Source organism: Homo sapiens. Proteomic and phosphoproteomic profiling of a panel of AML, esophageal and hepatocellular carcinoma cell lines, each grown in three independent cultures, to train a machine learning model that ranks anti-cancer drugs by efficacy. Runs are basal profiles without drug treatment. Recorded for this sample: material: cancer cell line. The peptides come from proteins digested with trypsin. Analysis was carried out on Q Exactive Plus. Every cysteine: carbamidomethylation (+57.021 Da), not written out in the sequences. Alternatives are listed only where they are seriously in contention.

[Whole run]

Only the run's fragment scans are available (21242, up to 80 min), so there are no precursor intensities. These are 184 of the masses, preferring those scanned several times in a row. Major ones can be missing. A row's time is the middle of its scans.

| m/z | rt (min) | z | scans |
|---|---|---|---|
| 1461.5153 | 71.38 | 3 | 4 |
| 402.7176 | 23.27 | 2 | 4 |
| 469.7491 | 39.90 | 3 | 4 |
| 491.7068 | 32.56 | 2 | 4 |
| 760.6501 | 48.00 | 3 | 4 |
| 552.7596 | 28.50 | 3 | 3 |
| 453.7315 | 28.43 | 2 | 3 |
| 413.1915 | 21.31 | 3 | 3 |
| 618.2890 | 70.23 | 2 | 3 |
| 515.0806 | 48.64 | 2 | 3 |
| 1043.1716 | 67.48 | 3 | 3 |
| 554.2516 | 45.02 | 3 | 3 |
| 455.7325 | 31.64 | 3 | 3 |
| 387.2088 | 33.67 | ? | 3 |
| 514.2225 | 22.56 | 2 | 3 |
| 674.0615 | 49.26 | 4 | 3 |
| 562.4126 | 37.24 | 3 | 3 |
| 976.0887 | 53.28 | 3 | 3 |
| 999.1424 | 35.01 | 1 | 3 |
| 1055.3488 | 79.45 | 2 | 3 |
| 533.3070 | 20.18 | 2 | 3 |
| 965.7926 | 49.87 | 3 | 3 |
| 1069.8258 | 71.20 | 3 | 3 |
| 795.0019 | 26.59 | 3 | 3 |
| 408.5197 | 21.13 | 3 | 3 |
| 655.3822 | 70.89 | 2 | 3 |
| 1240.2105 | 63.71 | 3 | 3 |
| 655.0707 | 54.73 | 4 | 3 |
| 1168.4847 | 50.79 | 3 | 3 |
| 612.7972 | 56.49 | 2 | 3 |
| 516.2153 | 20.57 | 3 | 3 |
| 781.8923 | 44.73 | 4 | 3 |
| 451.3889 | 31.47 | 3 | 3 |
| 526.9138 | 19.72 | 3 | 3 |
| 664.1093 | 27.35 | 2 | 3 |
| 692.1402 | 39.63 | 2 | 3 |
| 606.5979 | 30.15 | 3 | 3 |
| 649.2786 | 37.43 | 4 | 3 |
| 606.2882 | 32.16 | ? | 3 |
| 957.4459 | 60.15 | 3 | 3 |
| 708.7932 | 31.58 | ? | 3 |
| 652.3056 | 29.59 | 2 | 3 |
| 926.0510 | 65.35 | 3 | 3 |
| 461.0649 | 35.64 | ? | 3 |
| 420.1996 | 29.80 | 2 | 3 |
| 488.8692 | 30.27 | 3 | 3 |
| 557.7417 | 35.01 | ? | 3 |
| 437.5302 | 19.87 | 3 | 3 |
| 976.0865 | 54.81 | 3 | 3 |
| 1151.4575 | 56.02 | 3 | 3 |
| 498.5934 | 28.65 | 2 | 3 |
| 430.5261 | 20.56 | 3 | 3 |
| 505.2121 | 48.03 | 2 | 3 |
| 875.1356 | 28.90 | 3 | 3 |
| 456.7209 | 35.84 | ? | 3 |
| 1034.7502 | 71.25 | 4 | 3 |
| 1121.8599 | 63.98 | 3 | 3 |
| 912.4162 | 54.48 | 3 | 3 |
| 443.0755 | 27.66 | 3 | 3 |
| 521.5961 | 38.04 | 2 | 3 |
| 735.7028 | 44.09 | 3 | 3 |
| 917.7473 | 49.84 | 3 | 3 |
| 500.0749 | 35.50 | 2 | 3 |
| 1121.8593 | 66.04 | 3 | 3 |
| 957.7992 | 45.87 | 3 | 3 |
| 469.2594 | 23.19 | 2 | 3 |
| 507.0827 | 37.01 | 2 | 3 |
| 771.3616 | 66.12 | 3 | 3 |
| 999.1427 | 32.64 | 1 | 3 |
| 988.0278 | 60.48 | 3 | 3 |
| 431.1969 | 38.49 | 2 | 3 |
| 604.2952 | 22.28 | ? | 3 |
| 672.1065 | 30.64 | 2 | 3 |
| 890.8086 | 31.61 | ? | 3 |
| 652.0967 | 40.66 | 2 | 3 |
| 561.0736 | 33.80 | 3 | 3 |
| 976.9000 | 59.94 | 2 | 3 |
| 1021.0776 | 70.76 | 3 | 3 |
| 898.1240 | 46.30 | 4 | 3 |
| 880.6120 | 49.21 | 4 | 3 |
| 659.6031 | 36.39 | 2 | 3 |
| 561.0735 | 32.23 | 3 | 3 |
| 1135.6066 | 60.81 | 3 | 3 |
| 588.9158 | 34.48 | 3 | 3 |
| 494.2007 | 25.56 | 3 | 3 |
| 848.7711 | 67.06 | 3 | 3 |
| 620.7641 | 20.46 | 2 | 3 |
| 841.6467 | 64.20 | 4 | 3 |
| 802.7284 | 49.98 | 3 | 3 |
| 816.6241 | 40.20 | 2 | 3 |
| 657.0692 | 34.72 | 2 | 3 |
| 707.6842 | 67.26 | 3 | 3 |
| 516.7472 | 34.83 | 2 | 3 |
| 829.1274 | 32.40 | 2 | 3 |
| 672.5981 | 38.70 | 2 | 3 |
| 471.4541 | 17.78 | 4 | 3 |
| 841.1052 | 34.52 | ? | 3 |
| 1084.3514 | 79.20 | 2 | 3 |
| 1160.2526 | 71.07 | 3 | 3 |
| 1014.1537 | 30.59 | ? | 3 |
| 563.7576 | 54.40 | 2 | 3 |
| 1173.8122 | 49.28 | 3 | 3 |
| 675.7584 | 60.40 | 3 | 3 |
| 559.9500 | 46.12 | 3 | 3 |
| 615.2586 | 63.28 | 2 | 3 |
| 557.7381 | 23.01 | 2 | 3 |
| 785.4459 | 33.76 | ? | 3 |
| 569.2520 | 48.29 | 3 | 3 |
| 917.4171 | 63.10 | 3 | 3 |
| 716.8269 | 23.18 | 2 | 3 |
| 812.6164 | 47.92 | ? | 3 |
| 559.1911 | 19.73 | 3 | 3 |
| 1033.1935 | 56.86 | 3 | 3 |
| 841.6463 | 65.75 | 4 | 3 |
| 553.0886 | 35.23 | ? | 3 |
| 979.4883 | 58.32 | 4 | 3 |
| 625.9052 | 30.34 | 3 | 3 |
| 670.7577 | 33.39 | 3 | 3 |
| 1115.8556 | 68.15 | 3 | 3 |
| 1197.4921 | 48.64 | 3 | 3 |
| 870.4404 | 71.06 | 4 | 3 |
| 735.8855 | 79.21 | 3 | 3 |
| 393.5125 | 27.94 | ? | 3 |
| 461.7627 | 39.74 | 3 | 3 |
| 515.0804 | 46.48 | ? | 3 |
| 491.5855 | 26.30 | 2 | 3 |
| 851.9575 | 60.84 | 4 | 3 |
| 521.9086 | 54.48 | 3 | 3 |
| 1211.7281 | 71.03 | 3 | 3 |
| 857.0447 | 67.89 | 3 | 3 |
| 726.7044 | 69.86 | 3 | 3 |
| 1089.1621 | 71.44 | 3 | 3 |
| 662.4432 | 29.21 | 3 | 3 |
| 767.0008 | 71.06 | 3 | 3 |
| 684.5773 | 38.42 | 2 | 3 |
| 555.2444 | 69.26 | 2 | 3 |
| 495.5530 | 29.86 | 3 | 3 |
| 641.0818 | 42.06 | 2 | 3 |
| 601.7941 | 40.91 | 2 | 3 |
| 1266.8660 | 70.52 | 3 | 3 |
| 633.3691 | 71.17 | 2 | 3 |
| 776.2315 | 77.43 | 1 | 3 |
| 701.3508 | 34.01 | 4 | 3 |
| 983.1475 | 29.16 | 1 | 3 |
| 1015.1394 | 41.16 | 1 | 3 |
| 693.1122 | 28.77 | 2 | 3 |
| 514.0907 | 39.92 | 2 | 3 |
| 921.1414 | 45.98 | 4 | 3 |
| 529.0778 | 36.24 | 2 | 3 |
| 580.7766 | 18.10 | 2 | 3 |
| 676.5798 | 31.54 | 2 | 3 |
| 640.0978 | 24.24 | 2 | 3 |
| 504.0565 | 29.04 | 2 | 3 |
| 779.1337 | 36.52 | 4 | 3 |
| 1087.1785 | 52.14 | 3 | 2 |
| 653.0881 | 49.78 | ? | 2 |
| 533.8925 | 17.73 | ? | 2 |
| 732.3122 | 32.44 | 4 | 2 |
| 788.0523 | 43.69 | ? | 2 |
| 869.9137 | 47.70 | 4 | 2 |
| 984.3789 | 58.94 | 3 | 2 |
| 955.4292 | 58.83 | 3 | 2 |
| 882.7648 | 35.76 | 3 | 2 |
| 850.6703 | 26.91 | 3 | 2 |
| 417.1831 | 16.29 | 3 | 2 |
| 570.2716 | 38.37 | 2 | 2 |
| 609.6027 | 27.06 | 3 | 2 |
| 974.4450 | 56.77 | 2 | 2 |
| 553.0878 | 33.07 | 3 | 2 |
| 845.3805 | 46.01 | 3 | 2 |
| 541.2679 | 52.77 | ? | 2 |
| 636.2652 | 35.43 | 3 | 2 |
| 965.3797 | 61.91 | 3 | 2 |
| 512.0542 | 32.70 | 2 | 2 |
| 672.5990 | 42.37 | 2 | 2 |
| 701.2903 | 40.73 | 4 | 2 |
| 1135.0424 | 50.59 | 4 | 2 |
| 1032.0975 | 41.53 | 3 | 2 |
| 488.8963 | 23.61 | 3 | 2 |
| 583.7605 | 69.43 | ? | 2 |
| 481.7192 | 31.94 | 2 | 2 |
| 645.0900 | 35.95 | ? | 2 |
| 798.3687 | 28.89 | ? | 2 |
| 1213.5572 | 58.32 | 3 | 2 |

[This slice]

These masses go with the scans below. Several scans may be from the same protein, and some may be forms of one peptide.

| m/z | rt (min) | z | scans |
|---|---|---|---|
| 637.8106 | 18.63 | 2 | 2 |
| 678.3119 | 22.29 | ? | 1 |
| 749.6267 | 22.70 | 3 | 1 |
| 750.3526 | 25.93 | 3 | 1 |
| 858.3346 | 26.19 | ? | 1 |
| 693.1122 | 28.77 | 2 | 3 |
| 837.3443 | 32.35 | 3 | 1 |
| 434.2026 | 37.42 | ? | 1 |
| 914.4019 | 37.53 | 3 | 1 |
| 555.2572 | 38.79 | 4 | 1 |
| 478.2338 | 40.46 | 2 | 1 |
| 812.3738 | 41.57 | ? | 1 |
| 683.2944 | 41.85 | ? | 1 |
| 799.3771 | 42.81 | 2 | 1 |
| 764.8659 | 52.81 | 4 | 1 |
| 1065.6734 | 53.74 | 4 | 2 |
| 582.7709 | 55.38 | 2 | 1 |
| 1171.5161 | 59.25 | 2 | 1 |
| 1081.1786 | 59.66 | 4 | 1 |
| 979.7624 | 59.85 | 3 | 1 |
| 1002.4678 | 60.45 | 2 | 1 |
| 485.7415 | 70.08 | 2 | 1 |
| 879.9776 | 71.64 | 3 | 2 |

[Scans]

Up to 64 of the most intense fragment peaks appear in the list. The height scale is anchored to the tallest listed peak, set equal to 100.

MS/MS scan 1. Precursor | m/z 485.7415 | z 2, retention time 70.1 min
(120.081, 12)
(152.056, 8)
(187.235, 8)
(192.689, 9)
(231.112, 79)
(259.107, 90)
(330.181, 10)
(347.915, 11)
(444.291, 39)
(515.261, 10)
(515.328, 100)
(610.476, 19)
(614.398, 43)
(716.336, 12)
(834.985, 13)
Best hit: (ac)-S(ph)FVAGVIR
Chance of being right: 90%
From: DNA mismatch repair protein Mlh1 (MLH1, P40692)
Fragment assignments: immonium F at 120.081, b2-H3PO4 at 259.107, y4 at 444.291, y5 at 515.328, y6 at 614.398

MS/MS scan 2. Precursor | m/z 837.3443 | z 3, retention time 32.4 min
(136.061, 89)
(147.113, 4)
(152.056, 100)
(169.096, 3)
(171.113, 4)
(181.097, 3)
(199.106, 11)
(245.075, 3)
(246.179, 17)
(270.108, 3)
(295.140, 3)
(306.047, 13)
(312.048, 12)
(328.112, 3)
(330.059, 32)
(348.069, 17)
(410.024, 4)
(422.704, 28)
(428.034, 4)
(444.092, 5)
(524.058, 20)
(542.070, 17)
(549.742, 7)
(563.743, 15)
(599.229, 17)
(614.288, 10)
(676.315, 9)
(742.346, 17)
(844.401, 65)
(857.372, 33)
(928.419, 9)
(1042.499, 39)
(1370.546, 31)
Best hit: ARQEEGADAS(ph)EEDPTPAGEEDVK
Chance of being right: 90%
From: Glutamate-rich protein 1 (ERICH1, Q86X53)
Fragment assignments: y1 at 147.113, internal PA at 169.096, internal PT-CO at 171.113, internal PT-H2O at 181.097, internal PT at 199.106, internal ED at 245.075, y2 at 246.179, y8²⁺ at 422.704, b11-H3PO4²⁺ at 563.743, internal PAGEED at 599.229, b5 at 614.288, y6 at 676.315, b7 at 742.346, y8 at 844.401, b8 at 857.372, b9 at 928.419, y10 at 1042.499, b13-H3PO4 at 1370.546

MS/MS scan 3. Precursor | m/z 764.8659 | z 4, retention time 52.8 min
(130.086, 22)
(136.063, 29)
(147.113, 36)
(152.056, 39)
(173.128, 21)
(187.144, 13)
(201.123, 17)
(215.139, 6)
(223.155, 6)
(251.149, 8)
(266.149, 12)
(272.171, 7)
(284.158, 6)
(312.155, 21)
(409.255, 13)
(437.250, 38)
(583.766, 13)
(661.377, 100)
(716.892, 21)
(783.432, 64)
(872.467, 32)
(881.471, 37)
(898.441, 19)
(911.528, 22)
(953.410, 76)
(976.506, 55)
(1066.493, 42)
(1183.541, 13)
Best hit: HILANECDLMES(ph)IEPDVVKPHLTSTK
Chance of being right: 90%
From: Ras-related protein Rab-38 (RAB38, P57729)
Fragment assignments: y1-NH3 at 130.086, y1 at 147.113, internal LT-CO at 187.144, internal LT at 215.139, a2 at 223.155, b2 at 251.149, internal PDV at 312.155, y12²⁺ at 661.377, y13-H2O²⁺ at 716.892, y7 at 783.432, y16-H3PO4²⁺ at 881.471, y8 at 911.528, b8 at 953.410, b9 at 1066.493

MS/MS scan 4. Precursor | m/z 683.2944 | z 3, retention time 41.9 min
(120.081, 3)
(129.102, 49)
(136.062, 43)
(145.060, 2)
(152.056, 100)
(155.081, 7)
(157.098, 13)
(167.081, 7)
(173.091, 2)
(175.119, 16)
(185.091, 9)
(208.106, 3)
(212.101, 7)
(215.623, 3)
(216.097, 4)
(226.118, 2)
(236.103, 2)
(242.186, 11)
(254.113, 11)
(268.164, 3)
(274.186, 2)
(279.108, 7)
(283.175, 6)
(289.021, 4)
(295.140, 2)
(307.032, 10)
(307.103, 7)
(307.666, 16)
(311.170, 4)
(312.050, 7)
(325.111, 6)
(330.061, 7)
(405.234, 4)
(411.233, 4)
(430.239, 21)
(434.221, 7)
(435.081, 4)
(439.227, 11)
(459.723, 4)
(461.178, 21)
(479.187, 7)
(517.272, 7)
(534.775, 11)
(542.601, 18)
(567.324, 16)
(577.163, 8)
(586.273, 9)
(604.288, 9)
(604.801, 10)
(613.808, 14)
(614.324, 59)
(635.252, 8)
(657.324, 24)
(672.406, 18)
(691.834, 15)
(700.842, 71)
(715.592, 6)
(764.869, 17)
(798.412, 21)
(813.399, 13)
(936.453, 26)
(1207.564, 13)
Best hit: (pyro)-QS(ph)SGPGASSGTSGDHGELVVR
Chance of being right: 60%
Next best: (pyro)-QSS(ph)GPGASSGTSGDHGELVVR (confidence 40%)
From: a variant or close relative of Elongation factor 1-delta (EEF1D, P29692)
Fragment assignments (best match): y1 at 175.119, internal GPG at 212.101, internal GAS at 216.097, internal PGA at 226.118, y2 at 274.186, b4-H3PO4 at 325.111, y7²⁺ at 405.234, b6-H3PO4 at 479.187, y10²⁺ at 534.775, b6 at 577.163, y12-H2O²⁺ at 604.801, y12²⁺ at 613.808, y13²⁺ at 657.324, y6 at 672.406, y14-H2O²⁺ at 691.834, y14²⁺ at 700.842, y16²⁺ at 764.869, y17²⁺ at 813.399

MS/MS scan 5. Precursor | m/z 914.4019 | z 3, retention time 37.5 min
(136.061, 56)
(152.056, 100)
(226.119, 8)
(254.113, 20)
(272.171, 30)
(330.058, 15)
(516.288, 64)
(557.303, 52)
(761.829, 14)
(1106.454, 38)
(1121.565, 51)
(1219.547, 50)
Best hit: ATAS(ph)PRPSSGNIPSSPTASGGGS(ph)PTSPR
Chance of being right: 15%
Next best: ATAS(ph)PRPSSGNIPSS(ph)PTASGGGSPTSPR (confidence 10%); ATAS(ph)PRPSSGNIPSSPTAS(ph)GGGSPTSPR (confidence 5%)
From: Bridging integrator 2 (BIN2, Q9UBW5), if the peptide is right
Fragment assignments (best match): b3-H2O at 226.119, y2 at 272.171, y5 at 557.303, y16²⁺ at 761.829, b11 at 1106.454, b12-H3PO4 at 1121.565, b12 at 1219.547

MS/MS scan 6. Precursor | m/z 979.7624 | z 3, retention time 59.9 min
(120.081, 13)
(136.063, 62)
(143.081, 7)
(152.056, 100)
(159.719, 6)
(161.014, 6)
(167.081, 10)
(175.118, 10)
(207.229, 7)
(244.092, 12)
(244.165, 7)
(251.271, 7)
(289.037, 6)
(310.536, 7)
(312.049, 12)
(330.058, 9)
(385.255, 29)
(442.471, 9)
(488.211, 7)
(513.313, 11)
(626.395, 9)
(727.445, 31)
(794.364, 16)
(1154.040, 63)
Best hit: AAQDFFSTCRS(ph)PEACCELTLQPLR
Chance of being right: 65%
Next best: AAQDFFS(ph)TCRSPEACCELTLQPLR (confidence 15%); AAQDFFST(ph)CRSPEACCELTLQPLR (confidence 5%)
From: Uroporphyrinogen decarboxylase (UROD, P06132)
Fragment assignments (best match): immonium F at 120.081, b2 at 143.081, y1 at 175.118, y3 at 385.255, y4 at 513.313, y5 at 626.395, y6 at 727.445, y19-H3PO4²⁺ at 1154.040

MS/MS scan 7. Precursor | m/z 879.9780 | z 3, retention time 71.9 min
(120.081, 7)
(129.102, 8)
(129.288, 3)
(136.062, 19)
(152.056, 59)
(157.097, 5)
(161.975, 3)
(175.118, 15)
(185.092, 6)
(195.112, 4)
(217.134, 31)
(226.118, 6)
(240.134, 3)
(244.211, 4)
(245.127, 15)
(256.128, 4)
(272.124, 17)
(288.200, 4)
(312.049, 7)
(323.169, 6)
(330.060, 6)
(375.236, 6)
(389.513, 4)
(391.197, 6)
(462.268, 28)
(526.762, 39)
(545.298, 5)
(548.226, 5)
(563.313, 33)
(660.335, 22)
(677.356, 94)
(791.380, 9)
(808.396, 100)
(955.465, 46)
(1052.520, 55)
Best hit: GVDFES(ph)S(ph)EDDDDDPFMNTSSLR
Chance of being right: 99%
From: Double-strand break repair protein MRE11 (MRE11, P49959)
Fragment assignments: immonium F at 120.081, a2 at 129.102, b2 at 157.097, y1 at 175.118, internal PF-CO at 217.134, internal PF at 245.127, b3 at 272.124, y2 at 288.200, y3 at 375.236, y4 at 462.268, y9²⁺ at 526.762, y5-H2O at 545.298, b5 at 548.226, y5 at 563.313, y6-NH3 at 660.335, y6 at 677.356, y7-NH3 at 791.380, y7 at 808.396, y8 at 955.465, y9 at 1052.520

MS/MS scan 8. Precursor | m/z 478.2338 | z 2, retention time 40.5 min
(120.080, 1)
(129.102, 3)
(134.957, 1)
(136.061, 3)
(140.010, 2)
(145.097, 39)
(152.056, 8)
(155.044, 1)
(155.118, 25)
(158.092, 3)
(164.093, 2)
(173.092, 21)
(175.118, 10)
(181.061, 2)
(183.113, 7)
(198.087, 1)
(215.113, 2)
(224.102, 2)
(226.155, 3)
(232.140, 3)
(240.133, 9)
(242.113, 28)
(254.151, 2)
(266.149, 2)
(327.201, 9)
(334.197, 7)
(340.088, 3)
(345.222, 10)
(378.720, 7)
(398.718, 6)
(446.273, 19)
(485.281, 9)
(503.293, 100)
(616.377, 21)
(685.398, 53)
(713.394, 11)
Best hit: TAS(ph)IGTLGR
Chance of being right: 99%
From: Neogenin (NEO1, Q92859)
Fragment assignments: a2 at 145.097, y1-NH3 at 158.092, b2 at 173.092, y1 at 175.118, y2-NH3 at 215.113, y2 at 232.140, b3-H3PO4 at 242.113, b3 at 340.088, y3 at 345.222, y8-H3PO4²⁺ at 378.720, y4 at 446.273, y5-H2O at 485.281, y5 at 503.293, y6 at 616.377, y7-H3PO4 at 685.398

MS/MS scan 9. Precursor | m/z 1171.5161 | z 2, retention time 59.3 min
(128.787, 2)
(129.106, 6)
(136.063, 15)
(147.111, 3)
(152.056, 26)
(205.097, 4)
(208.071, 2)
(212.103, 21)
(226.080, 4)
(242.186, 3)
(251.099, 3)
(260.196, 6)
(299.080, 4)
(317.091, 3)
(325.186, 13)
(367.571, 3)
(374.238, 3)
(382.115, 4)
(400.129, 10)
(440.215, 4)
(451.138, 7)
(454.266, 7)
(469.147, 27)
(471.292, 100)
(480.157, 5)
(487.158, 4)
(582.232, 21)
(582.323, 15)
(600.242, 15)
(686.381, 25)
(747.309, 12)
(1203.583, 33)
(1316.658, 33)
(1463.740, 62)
Best hit: YSS(ph)CSTIFLDDSTVSQPNLK
Chance of being right: 65%
Next best: YSSCS(ph)TIFLDDSTVSQPNLK (confidence 20%); YS(ph)SCSTIFLDDSTVSQPNLK (confidence 10%)
From: Cyclin-Y (CCNY, Q8ND76)
Fragment assignments (best match): y1 at 147.111, internal PN at 212.103, y2-H2O at 242.186, b2 at 251.099, y2 at 260.196, internal PNL at 325.186, y3 at 374.238, y4-NH3 at 454.266, y4 at 471.292, b4-H3PO4 at 480.157, y5-NH3 at 582.323, y6 at 686.381, y11 at 1203.583, y12 at 1316.658, y13 at 1463.740

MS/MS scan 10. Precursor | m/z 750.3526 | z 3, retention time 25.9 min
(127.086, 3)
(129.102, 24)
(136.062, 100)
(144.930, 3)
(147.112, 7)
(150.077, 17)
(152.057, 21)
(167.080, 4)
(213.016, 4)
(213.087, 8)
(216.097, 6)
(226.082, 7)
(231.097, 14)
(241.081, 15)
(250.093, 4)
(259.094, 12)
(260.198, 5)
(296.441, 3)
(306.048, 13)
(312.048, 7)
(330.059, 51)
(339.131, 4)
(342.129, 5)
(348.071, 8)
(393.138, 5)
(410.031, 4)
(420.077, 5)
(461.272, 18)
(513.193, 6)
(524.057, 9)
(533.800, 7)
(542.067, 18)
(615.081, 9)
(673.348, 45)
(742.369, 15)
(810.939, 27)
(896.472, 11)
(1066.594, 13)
Best hit: EETNGPSNQKPVKS(ph)PDNSIK
Chance of being right: 90%
From: REST corepressor 1 (RCOR1, Q9UKL0)
Fragment assignments: y1-H2O at 129.102, y1 at 147.112, a2 at 231.097, b2-H2O at 241.081, b2 at 259.094, y2 at 260.198, b3-H2O at 342.129, y4 at 461.272, b5-H2O at 513.193, y10-H3PO4²⁺ at 533.800, y6 at 673.348, y7-H3PO4 at 742.369, y15-H3PO4²⁺ at 810.939, y17-H3PO4²⁺ at 896.472, y10-H3PO4 at 1066.594

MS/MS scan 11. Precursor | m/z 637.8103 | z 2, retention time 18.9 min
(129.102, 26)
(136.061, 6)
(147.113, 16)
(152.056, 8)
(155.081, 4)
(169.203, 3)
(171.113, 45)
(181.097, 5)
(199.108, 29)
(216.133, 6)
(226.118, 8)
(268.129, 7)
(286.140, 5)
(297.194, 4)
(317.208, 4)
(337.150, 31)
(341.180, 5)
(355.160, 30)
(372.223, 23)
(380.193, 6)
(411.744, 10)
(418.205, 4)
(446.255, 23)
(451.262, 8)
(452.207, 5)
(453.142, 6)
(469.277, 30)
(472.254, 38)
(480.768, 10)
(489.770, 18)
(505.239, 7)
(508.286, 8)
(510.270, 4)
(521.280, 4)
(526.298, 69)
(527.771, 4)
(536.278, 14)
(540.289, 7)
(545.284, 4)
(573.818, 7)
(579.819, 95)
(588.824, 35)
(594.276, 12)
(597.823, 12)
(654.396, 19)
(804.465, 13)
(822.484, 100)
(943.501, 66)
Best hit: unassigned

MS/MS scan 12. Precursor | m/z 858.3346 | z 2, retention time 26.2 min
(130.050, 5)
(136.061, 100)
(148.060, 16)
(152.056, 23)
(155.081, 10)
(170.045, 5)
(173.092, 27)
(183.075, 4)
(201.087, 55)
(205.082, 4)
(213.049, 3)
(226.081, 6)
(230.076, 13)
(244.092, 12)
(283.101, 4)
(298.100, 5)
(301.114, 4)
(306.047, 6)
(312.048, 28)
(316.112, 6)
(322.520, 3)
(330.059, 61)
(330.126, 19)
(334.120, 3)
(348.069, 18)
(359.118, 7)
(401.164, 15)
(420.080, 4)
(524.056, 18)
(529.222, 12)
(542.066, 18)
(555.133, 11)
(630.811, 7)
Best hit: AEEAQKTES(ph)VDNEGE
Chance of being right: 60%
Next best: AEEAQKT(ph)ESVDNEGE (confidence 35%)
From: High mobility group nucleosome-binding domain-containing protein 3 (HMGN3, Q15651)
Fragment assignments (best match): y1-H2O at 130.050, y1 at 148.060, a2 at 173.092, b2-H2O at 183.075, b2 at 201.087, y2 at 205.082, internal NEG-H2O at 283.101, internal NEG at 301.114, y3-H2O at 316.112, b3 at 330.126, y3 at 334.120, internal DNE at 359.118, b4 at 401.164, b5 at 529.222

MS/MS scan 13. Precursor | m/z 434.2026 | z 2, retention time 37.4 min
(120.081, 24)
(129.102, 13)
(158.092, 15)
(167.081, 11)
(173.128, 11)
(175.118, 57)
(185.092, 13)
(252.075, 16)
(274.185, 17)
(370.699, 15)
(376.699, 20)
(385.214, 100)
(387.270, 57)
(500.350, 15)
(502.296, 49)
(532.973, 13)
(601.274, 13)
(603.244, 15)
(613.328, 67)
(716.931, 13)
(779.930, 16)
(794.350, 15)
Best hit: S(ph)PTDLVR
Chance of being right: 98%
From: Zinc finger and SCAN domain-containing protein 5A (ZSCAN5A, Q9BUG6)
Fragment assignments: y1-NH3 at 158.092, b2-H3PO4 at 167.081, y1 at 175.118, y2 at 274.185, precursor-H3PO4²⁺ at 385.214, y3 at 387.270, y4 at 502.296

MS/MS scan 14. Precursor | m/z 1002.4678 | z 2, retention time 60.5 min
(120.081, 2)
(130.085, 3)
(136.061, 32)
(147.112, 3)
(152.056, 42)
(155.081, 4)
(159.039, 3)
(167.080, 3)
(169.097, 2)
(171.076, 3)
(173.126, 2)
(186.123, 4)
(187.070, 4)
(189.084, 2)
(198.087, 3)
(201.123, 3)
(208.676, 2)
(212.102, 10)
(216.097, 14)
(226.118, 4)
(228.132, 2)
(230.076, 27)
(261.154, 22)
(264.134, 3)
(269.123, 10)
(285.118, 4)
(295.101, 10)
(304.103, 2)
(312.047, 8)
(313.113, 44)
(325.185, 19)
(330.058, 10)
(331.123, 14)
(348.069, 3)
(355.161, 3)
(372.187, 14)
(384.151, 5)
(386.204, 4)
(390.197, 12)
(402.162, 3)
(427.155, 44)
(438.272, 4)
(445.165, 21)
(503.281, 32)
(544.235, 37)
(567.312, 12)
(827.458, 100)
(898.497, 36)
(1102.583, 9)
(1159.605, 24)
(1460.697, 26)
Best hit: (carb)-DATNVGDEGGFAPNILENK
Chance of being right: 90%
From: Alpha-enolase (ENO1, P06733)
Fragment assignments: immonium F at 120.081, y1-NH3 at 130.085, y1 at 147.112, b1 at 159.039, internal AP at 169.097, internal EG at 187.070, internal TN-H2O at 198.087, internal PN at 212.102, internal TN at 216.097, internal NI at 228.132, b2 at 230.076, y2 at 261.154, b3-H2O at 313.113, internal PNI at 325.185, b3 at 331.123, y3-H2O at 372.187, internal ATNV at 386.204, y3 at 390.197, b4-H2O at 427.155, internal PNIL at 438.272, b4 at 445.165, y4 at 503.281, b5 at 544.235, internal PNILE at 567.312, y7 at 827.458, y8 at 898.497, y10 at 1102.583, y11 at 1159.605, y14 at 1460.697

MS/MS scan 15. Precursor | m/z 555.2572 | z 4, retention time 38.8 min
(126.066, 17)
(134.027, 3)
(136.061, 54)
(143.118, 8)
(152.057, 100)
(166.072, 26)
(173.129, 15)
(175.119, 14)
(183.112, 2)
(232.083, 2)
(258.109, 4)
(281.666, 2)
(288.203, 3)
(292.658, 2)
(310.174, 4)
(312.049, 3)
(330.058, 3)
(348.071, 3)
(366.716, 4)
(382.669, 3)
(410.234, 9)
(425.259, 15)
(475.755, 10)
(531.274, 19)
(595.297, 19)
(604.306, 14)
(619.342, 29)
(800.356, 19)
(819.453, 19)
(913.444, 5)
Best hit: T(ph)VRDSDSGLEQMSIGHHIR
Chance of being right: 45%
Next best: TVRDSDS(ph)GLEQMSIGHHIR (confidence 25%); TVRDS(ph)DSGLEQMSIGHHIR (confidence 25%)
From: Myeloid leukemia factor 2 (MLF2, Q15773)
Fragment assignments (best match): y1 at 175.119, b2-H3PO4 at 183.112, internal EQ at 258.109, y4²⁺ at 281.666, y2 at 288.203, y5²⁺ at 310.174, y6²⁺ at 366.716, y7²⁺ at 410.234, y3 at 425.259, y8²⁺ at 475.755, y9-NH3²⁺ at 531.274, y10-H2O²⁺ at 595.297, y10²⁺ at 604.306, y5 at 619.342, b8-H3PO4 at 800.356, y7 at 819.453, b9-H3PO4 at 913.444

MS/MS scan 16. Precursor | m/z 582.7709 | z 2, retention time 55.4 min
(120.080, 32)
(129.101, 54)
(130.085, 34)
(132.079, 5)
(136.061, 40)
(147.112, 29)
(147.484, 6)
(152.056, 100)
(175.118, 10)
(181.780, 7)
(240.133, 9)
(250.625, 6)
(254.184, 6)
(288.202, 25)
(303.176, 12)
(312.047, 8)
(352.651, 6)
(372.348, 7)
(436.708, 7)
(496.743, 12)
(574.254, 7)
Best hit: none found

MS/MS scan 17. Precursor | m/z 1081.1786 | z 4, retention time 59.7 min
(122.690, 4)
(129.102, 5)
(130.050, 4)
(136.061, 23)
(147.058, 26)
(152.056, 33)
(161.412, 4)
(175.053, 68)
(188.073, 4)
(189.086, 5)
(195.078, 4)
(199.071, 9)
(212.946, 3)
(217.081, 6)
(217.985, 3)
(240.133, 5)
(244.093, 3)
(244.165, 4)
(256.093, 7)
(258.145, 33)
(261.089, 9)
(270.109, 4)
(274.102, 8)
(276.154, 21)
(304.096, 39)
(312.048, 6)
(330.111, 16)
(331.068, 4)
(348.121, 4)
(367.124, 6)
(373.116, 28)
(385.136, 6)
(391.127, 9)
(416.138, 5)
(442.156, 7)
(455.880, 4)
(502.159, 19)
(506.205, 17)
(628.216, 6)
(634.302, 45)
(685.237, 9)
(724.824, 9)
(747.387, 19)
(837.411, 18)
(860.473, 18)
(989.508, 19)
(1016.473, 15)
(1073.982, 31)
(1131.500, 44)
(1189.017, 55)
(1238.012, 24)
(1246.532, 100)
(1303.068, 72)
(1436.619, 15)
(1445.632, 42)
Best hit: MESEGGADDS(ph)VEEGDLLCDDDNEDQGDNQLELIKDDEK
Chance of being right: 45%
Next best: MES(ph)EGGADDSVEEGDLLCDDDNEDQGDNQLELIKDDEK (confidence 10%)
From: Heterogeneous nuclear ribonucleoprotein C-like 3 (HNRNPCL3, B7ZW38), if the peptide is right
Fragment assignments (best match): y1-H2O at 129.102, y2-H2O at 258.145, b2 at 261.089, y2 at 276.154, b3-H2O at 330.111, b3 at 348.121, y4 at 506.205, y5 at 634.302, y6 at 747.387, y7 at 860.473, y8 at 989.508

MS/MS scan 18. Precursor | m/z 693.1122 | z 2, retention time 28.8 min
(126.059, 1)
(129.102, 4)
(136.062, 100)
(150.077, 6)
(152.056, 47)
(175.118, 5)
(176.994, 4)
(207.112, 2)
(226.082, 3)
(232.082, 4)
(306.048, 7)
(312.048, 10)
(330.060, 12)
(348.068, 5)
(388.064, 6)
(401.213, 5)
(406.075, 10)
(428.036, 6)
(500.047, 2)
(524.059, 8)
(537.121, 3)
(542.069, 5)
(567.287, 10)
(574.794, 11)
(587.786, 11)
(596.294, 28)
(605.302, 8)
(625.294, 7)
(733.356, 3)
Best hit: no peptide assigned

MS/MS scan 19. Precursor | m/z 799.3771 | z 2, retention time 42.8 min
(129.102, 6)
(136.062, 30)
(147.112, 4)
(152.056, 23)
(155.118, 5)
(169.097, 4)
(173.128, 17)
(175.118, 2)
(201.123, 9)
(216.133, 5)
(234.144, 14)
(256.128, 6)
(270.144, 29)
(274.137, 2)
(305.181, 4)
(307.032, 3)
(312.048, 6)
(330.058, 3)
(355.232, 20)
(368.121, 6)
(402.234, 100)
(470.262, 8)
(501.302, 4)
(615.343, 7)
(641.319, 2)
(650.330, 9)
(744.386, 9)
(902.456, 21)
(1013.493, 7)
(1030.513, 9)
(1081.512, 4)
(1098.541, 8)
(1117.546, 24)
Best hit: SIS(ph)LSQSAENVPASK
Chance of being right: 99%
From: Guanine nucleotide exchange factor subunit RIC1 (RIC1, Q4ADV7)
Fragment assignments: y1-H2O at 129.102, y1 at 147.112, internal PA at 169.097, a2 at 173.128, b2 at 201.123, y2-H2O at 216.133, y2 at 234.144, internal PAS at 256.128, b3-H3PO4 at 270.144, y3 at 305.181, b3 at 368.121, y4 at 402.234, b5-H3PO4 at 470.262, y5 at 501.302, y6 at 615.343, y13-H3PO4²⁺ at 650.330, y7 at 744.386, y9 at 902.456, y10-NH3 at 1013.493, y10 at 1030.513, b11-H3PO4 at 1098.541, y11 at 1117.546

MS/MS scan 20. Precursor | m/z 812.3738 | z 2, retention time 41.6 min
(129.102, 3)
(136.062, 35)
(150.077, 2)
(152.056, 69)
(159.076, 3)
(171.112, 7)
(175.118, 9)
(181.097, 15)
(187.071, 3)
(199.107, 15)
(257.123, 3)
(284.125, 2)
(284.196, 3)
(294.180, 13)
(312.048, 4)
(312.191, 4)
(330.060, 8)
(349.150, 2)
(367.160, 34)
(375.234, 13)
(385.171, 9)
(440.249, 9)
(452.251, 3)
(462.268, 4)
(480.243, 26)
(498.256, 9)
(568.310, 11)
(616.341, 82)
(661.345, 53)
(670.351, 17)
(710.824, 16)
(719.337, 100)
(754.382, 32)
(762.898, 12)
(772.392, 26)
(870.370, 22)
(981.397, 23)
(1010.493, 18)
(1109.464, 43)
Best hit: DAPTIQQSS(ph)PGSSLR
Chance of being right: 90%
Next best: DAPTIQQS(ph)SPGSSLR (confidence 10%)
From: Sialidase-3 (NEU3, Q9UQ49)
Fragment assignments (best match): a2 at 159.076, internal PT-CO at 171.112, y1 at 175.118, internal PT-H2O at 181.097, b2 at 187.071, internal PT at 199.107, internal QQ at 257.123, b3 at 284.125, internal PTI-H2O at 294.180, internal PTI at 312.191, b4-H2O at 367.160, y3 at 375.234, b4 at 385.171, internal PTIQ at 440.249, y4 at 462.268, b5-H2O at 480.243, b5 at 498.256, internal PTIQQ at 568.310, y6 at 616.341, y13-H3PO4²⁺ at 670.351, y13-NH3²⁺ at 710.824, y13²⁺ at 719.337, y8-H3PO4 at 772.392, y8 at 870.370, y9-NH3 at 981.397, y10-NH3 at 1109.464

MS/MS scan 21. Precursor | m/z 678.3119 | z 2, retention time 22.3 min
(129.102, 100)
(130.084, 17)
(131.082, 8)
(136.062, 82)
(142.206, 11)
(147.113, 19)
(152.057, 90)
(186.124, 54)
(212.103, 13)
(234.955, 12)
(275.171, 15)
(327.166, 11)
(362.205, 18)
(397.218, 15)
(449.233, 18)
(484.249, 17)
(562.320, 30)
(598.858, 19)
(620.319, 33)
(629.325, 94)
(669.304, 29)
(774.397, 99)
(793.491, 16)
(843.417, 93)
Best hit: GTAGKS(ph)PDLSSQK
Chance of being right: 98%
From: 1-phosphatidylinositol 3-phosphate 5-kinase (PIKFYVE, Q9Y2I7)
Fragment assignments: y1-H2O at 129.102, y1-NH3 at 130.084, a2 at 131.082, y1 at 147.113, internal GK at 186.124, b3-H2O at 212.103, y2 at 275.171, y3 at 362.205, b5-H2O at 397.218, y4 at 449.233, b6-H3PO4 at 484.249, y5 at 562.320, precursor-H3PO4²⁺ at 629.325, precursor-H2O²⁺ at 669.304, y7 at 774.397, y8-H3PO4 at 843.417

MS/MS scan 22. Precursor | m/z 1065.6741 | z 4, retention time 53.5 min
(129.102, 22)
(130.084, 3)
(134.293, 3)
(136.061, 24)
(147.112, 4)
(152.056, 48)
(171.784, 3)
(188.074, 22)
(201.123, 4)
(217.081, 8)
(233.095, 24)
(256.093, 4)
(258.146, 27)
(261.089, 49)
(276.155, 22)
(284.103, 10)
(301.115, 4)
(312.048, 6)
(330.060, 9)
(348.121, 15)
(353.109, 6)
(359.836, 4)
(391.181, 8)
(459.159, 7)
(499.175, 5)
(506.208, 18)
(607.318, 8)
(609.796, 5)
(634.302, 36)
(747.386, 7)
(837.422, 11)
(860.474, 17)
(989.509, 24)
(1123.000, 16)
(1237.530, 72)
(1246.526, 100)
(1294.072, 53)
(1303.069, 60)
Best hit: M(ox)ESEGGADDSVEEGDLLCDDDNEDQGDN(deam)QLELIKDDEK at M+1
Chance of being right: 20%
Next best: M(ox)ESEGGADDSVEEGDLLCDDDN(deam)EDQGDNQLELIKDDEK at M+1 (confidence 20%); M(ox)ESEGGADDSVEEGDLLCDDDNEDQGDNQLELIKDDEK at M+2 (confidence 10%); M(ox)ESEGGADDSVEEGDLLCDDDNEDQGDNQ(deam)LELIKDDEK at M+1 (confidence 5%)
From: Heterogeneous nuclear ribonucleoprotein C-like 3 (HNRNPCL3, B7ZW38), if the peptide is right
Fragment assignments (best match): y1-H2O at 129.102, y1 at 147.112, y2-H2O at 258.146, y2 at 276.155, internal DQG at 301.115, y3 at 391.181, y4 at 506.208, y10-NH3²⁺ at 607.318, y5 at 634.302, y6 at 747.386, y7 at 860.474, y8 at 989.509

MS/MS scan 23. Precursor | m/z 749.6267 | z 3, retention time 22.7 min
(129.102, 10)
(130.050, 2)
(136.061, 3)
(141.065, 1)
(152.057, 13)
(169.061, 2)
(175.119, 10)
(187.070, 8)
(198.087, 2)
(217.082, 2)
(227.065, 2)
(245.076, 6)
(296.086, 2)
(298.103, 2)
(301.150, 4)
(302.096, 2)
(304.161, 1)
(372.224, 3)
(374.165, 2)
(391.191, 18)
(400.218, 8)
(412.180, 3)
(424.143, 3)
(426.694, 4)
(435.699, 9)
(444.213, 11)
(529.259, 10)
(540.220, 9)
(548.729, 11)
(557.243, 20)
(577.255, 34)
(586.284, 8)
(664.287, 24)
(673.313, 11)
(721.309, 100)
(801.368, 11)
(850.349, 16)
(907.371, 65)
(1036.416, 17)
Best hit: KGDVEGSQS(ph)QDEGEGSGESER
Chance of being right: 98%
From: Structural maintenance of chromosomes protein 3 (SMC3, Q9UQE7)
Fragment assignments: internal EG-H2O at 169.061, y1 at 175.119, internal EG at 187.070, internal ES at 217.082, internal DE-H2O at 227.065, internal DE at 245.076, b3 at 301.150, internal DEG at 302.096, y2 at 304.161, a4 at 372.224, y3-NH3 at 374.165, y3 at 391.191, b4 at 400.218, b9-H3PO4²⁺ at 435.699, b5 at 529.259, b11-H3PO4²⁺ at 557.243, y5 at 577.255, b6 at 586.284, y6 at 664.287, b7 at 673.313, y7 at 721.309, b8 at 801.368, y8 at 850.349, y9 at 907.371, y10 at 1036.416

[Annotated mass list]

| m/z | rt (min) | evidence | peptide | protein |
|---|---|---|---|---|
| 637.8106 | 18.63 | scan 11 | unknown | - |
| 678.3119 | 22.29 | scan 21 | GTAGKS(ph)PDLSSQK | PIKFYVE |
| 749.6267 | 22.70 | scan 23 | KGDVEGSQS(ph)QDEGEGSGESER | SMC3 |
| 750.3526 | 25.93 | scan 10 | EETNGPSNQKPVKS(ph)PDNSIK | RCOR1 |
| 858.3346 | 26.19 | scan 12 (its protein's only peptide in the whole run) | AEEAQKTES(ph)VDNEGE (site uncertain) | HMGN3 (rests on one peptide) |
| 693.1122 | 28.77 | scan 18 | unknown | - |
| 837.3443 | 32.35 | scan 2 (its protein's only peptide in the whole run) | ARQEEGADAS(ph)EEDPTPAGEEDVK | ERICH1 (rests on one peptide) |
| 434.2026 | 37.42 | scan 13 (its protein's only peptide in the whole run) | S(ph)PTDLVR | ZSCAN5A (rests on one peptide) |
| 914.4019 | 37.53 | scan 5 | ATAS(ph)PRPSSGNIPSSPTASGGGS(ph)PTSPR (only a guess) | BIN2, if the peptide is right |
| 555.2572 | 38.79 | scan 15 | T(ph)VRDSDSGLEQMSIGHHIR (site uncertain) | MLF2 |
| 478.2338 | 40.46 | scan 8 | TAS(ph)IGTLGR | NEO1 |
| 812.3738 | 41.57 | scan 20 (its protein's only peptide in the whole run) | DAPTIQQSS(ph)PGSSLR (site uncertain) | NEU3 (rests on one peptide) |
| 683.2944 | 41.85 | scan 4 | (pyro)-QS(ph)SGPGASSGTSGDHGELVVR (site uncertain) | a variant or close relative of EEF1D |
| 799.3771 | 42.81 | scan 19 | SIS(ph)LSQSAENVPASK | RIC1 |
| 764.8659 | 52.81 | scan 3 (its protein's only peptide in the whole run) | HILANECDLMES(ph)IEPDVVKPHLTSTK | RAB38 (rests on one peptide) |
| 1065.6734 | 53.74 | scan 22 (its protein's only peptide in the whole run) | M(ox)ESEGGADDSVEEGDLLCDDDNEDQGDN(deam)QLELIKDDEK at M+1 (only a guess) | HNRNPCL3, if the peptide is right (rests on one peptide) |
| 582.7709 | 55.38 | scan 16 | unknown | - |
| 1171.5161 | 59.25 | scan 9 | YSS(ph)CSTIFLDDSTVSQPNLK (site uncertain) | CCNY |
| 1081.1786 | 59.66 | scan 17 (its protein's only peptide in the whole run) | MESEGGADDS(ph)VEEGDLLCDDDNEDQGDNQLELIKDDEK (only a guess) | HNRNPCL3, if the peptide is right (rests on one peptide) |
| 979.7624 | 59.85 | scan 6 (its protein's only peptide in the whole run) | AAQDFFSTCRS(ph)PEACCELTLQPLR (site uncertain) | UROD (rests on one peptide) |
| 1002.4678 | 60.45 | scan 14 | (carb)-DATNVGDEGGFAPNILENK | ENO1 |
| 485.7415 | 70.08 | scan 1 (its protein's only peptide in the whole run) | (ac)-S(ph)FVAGVIR | MLH1 (rests on one peptide) |
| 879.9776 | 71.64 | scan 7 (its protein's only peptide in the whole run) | GVDFES(ph)S(ph)EDDDDDPFMNTSSLR | MRE11 (rests on one peptide) |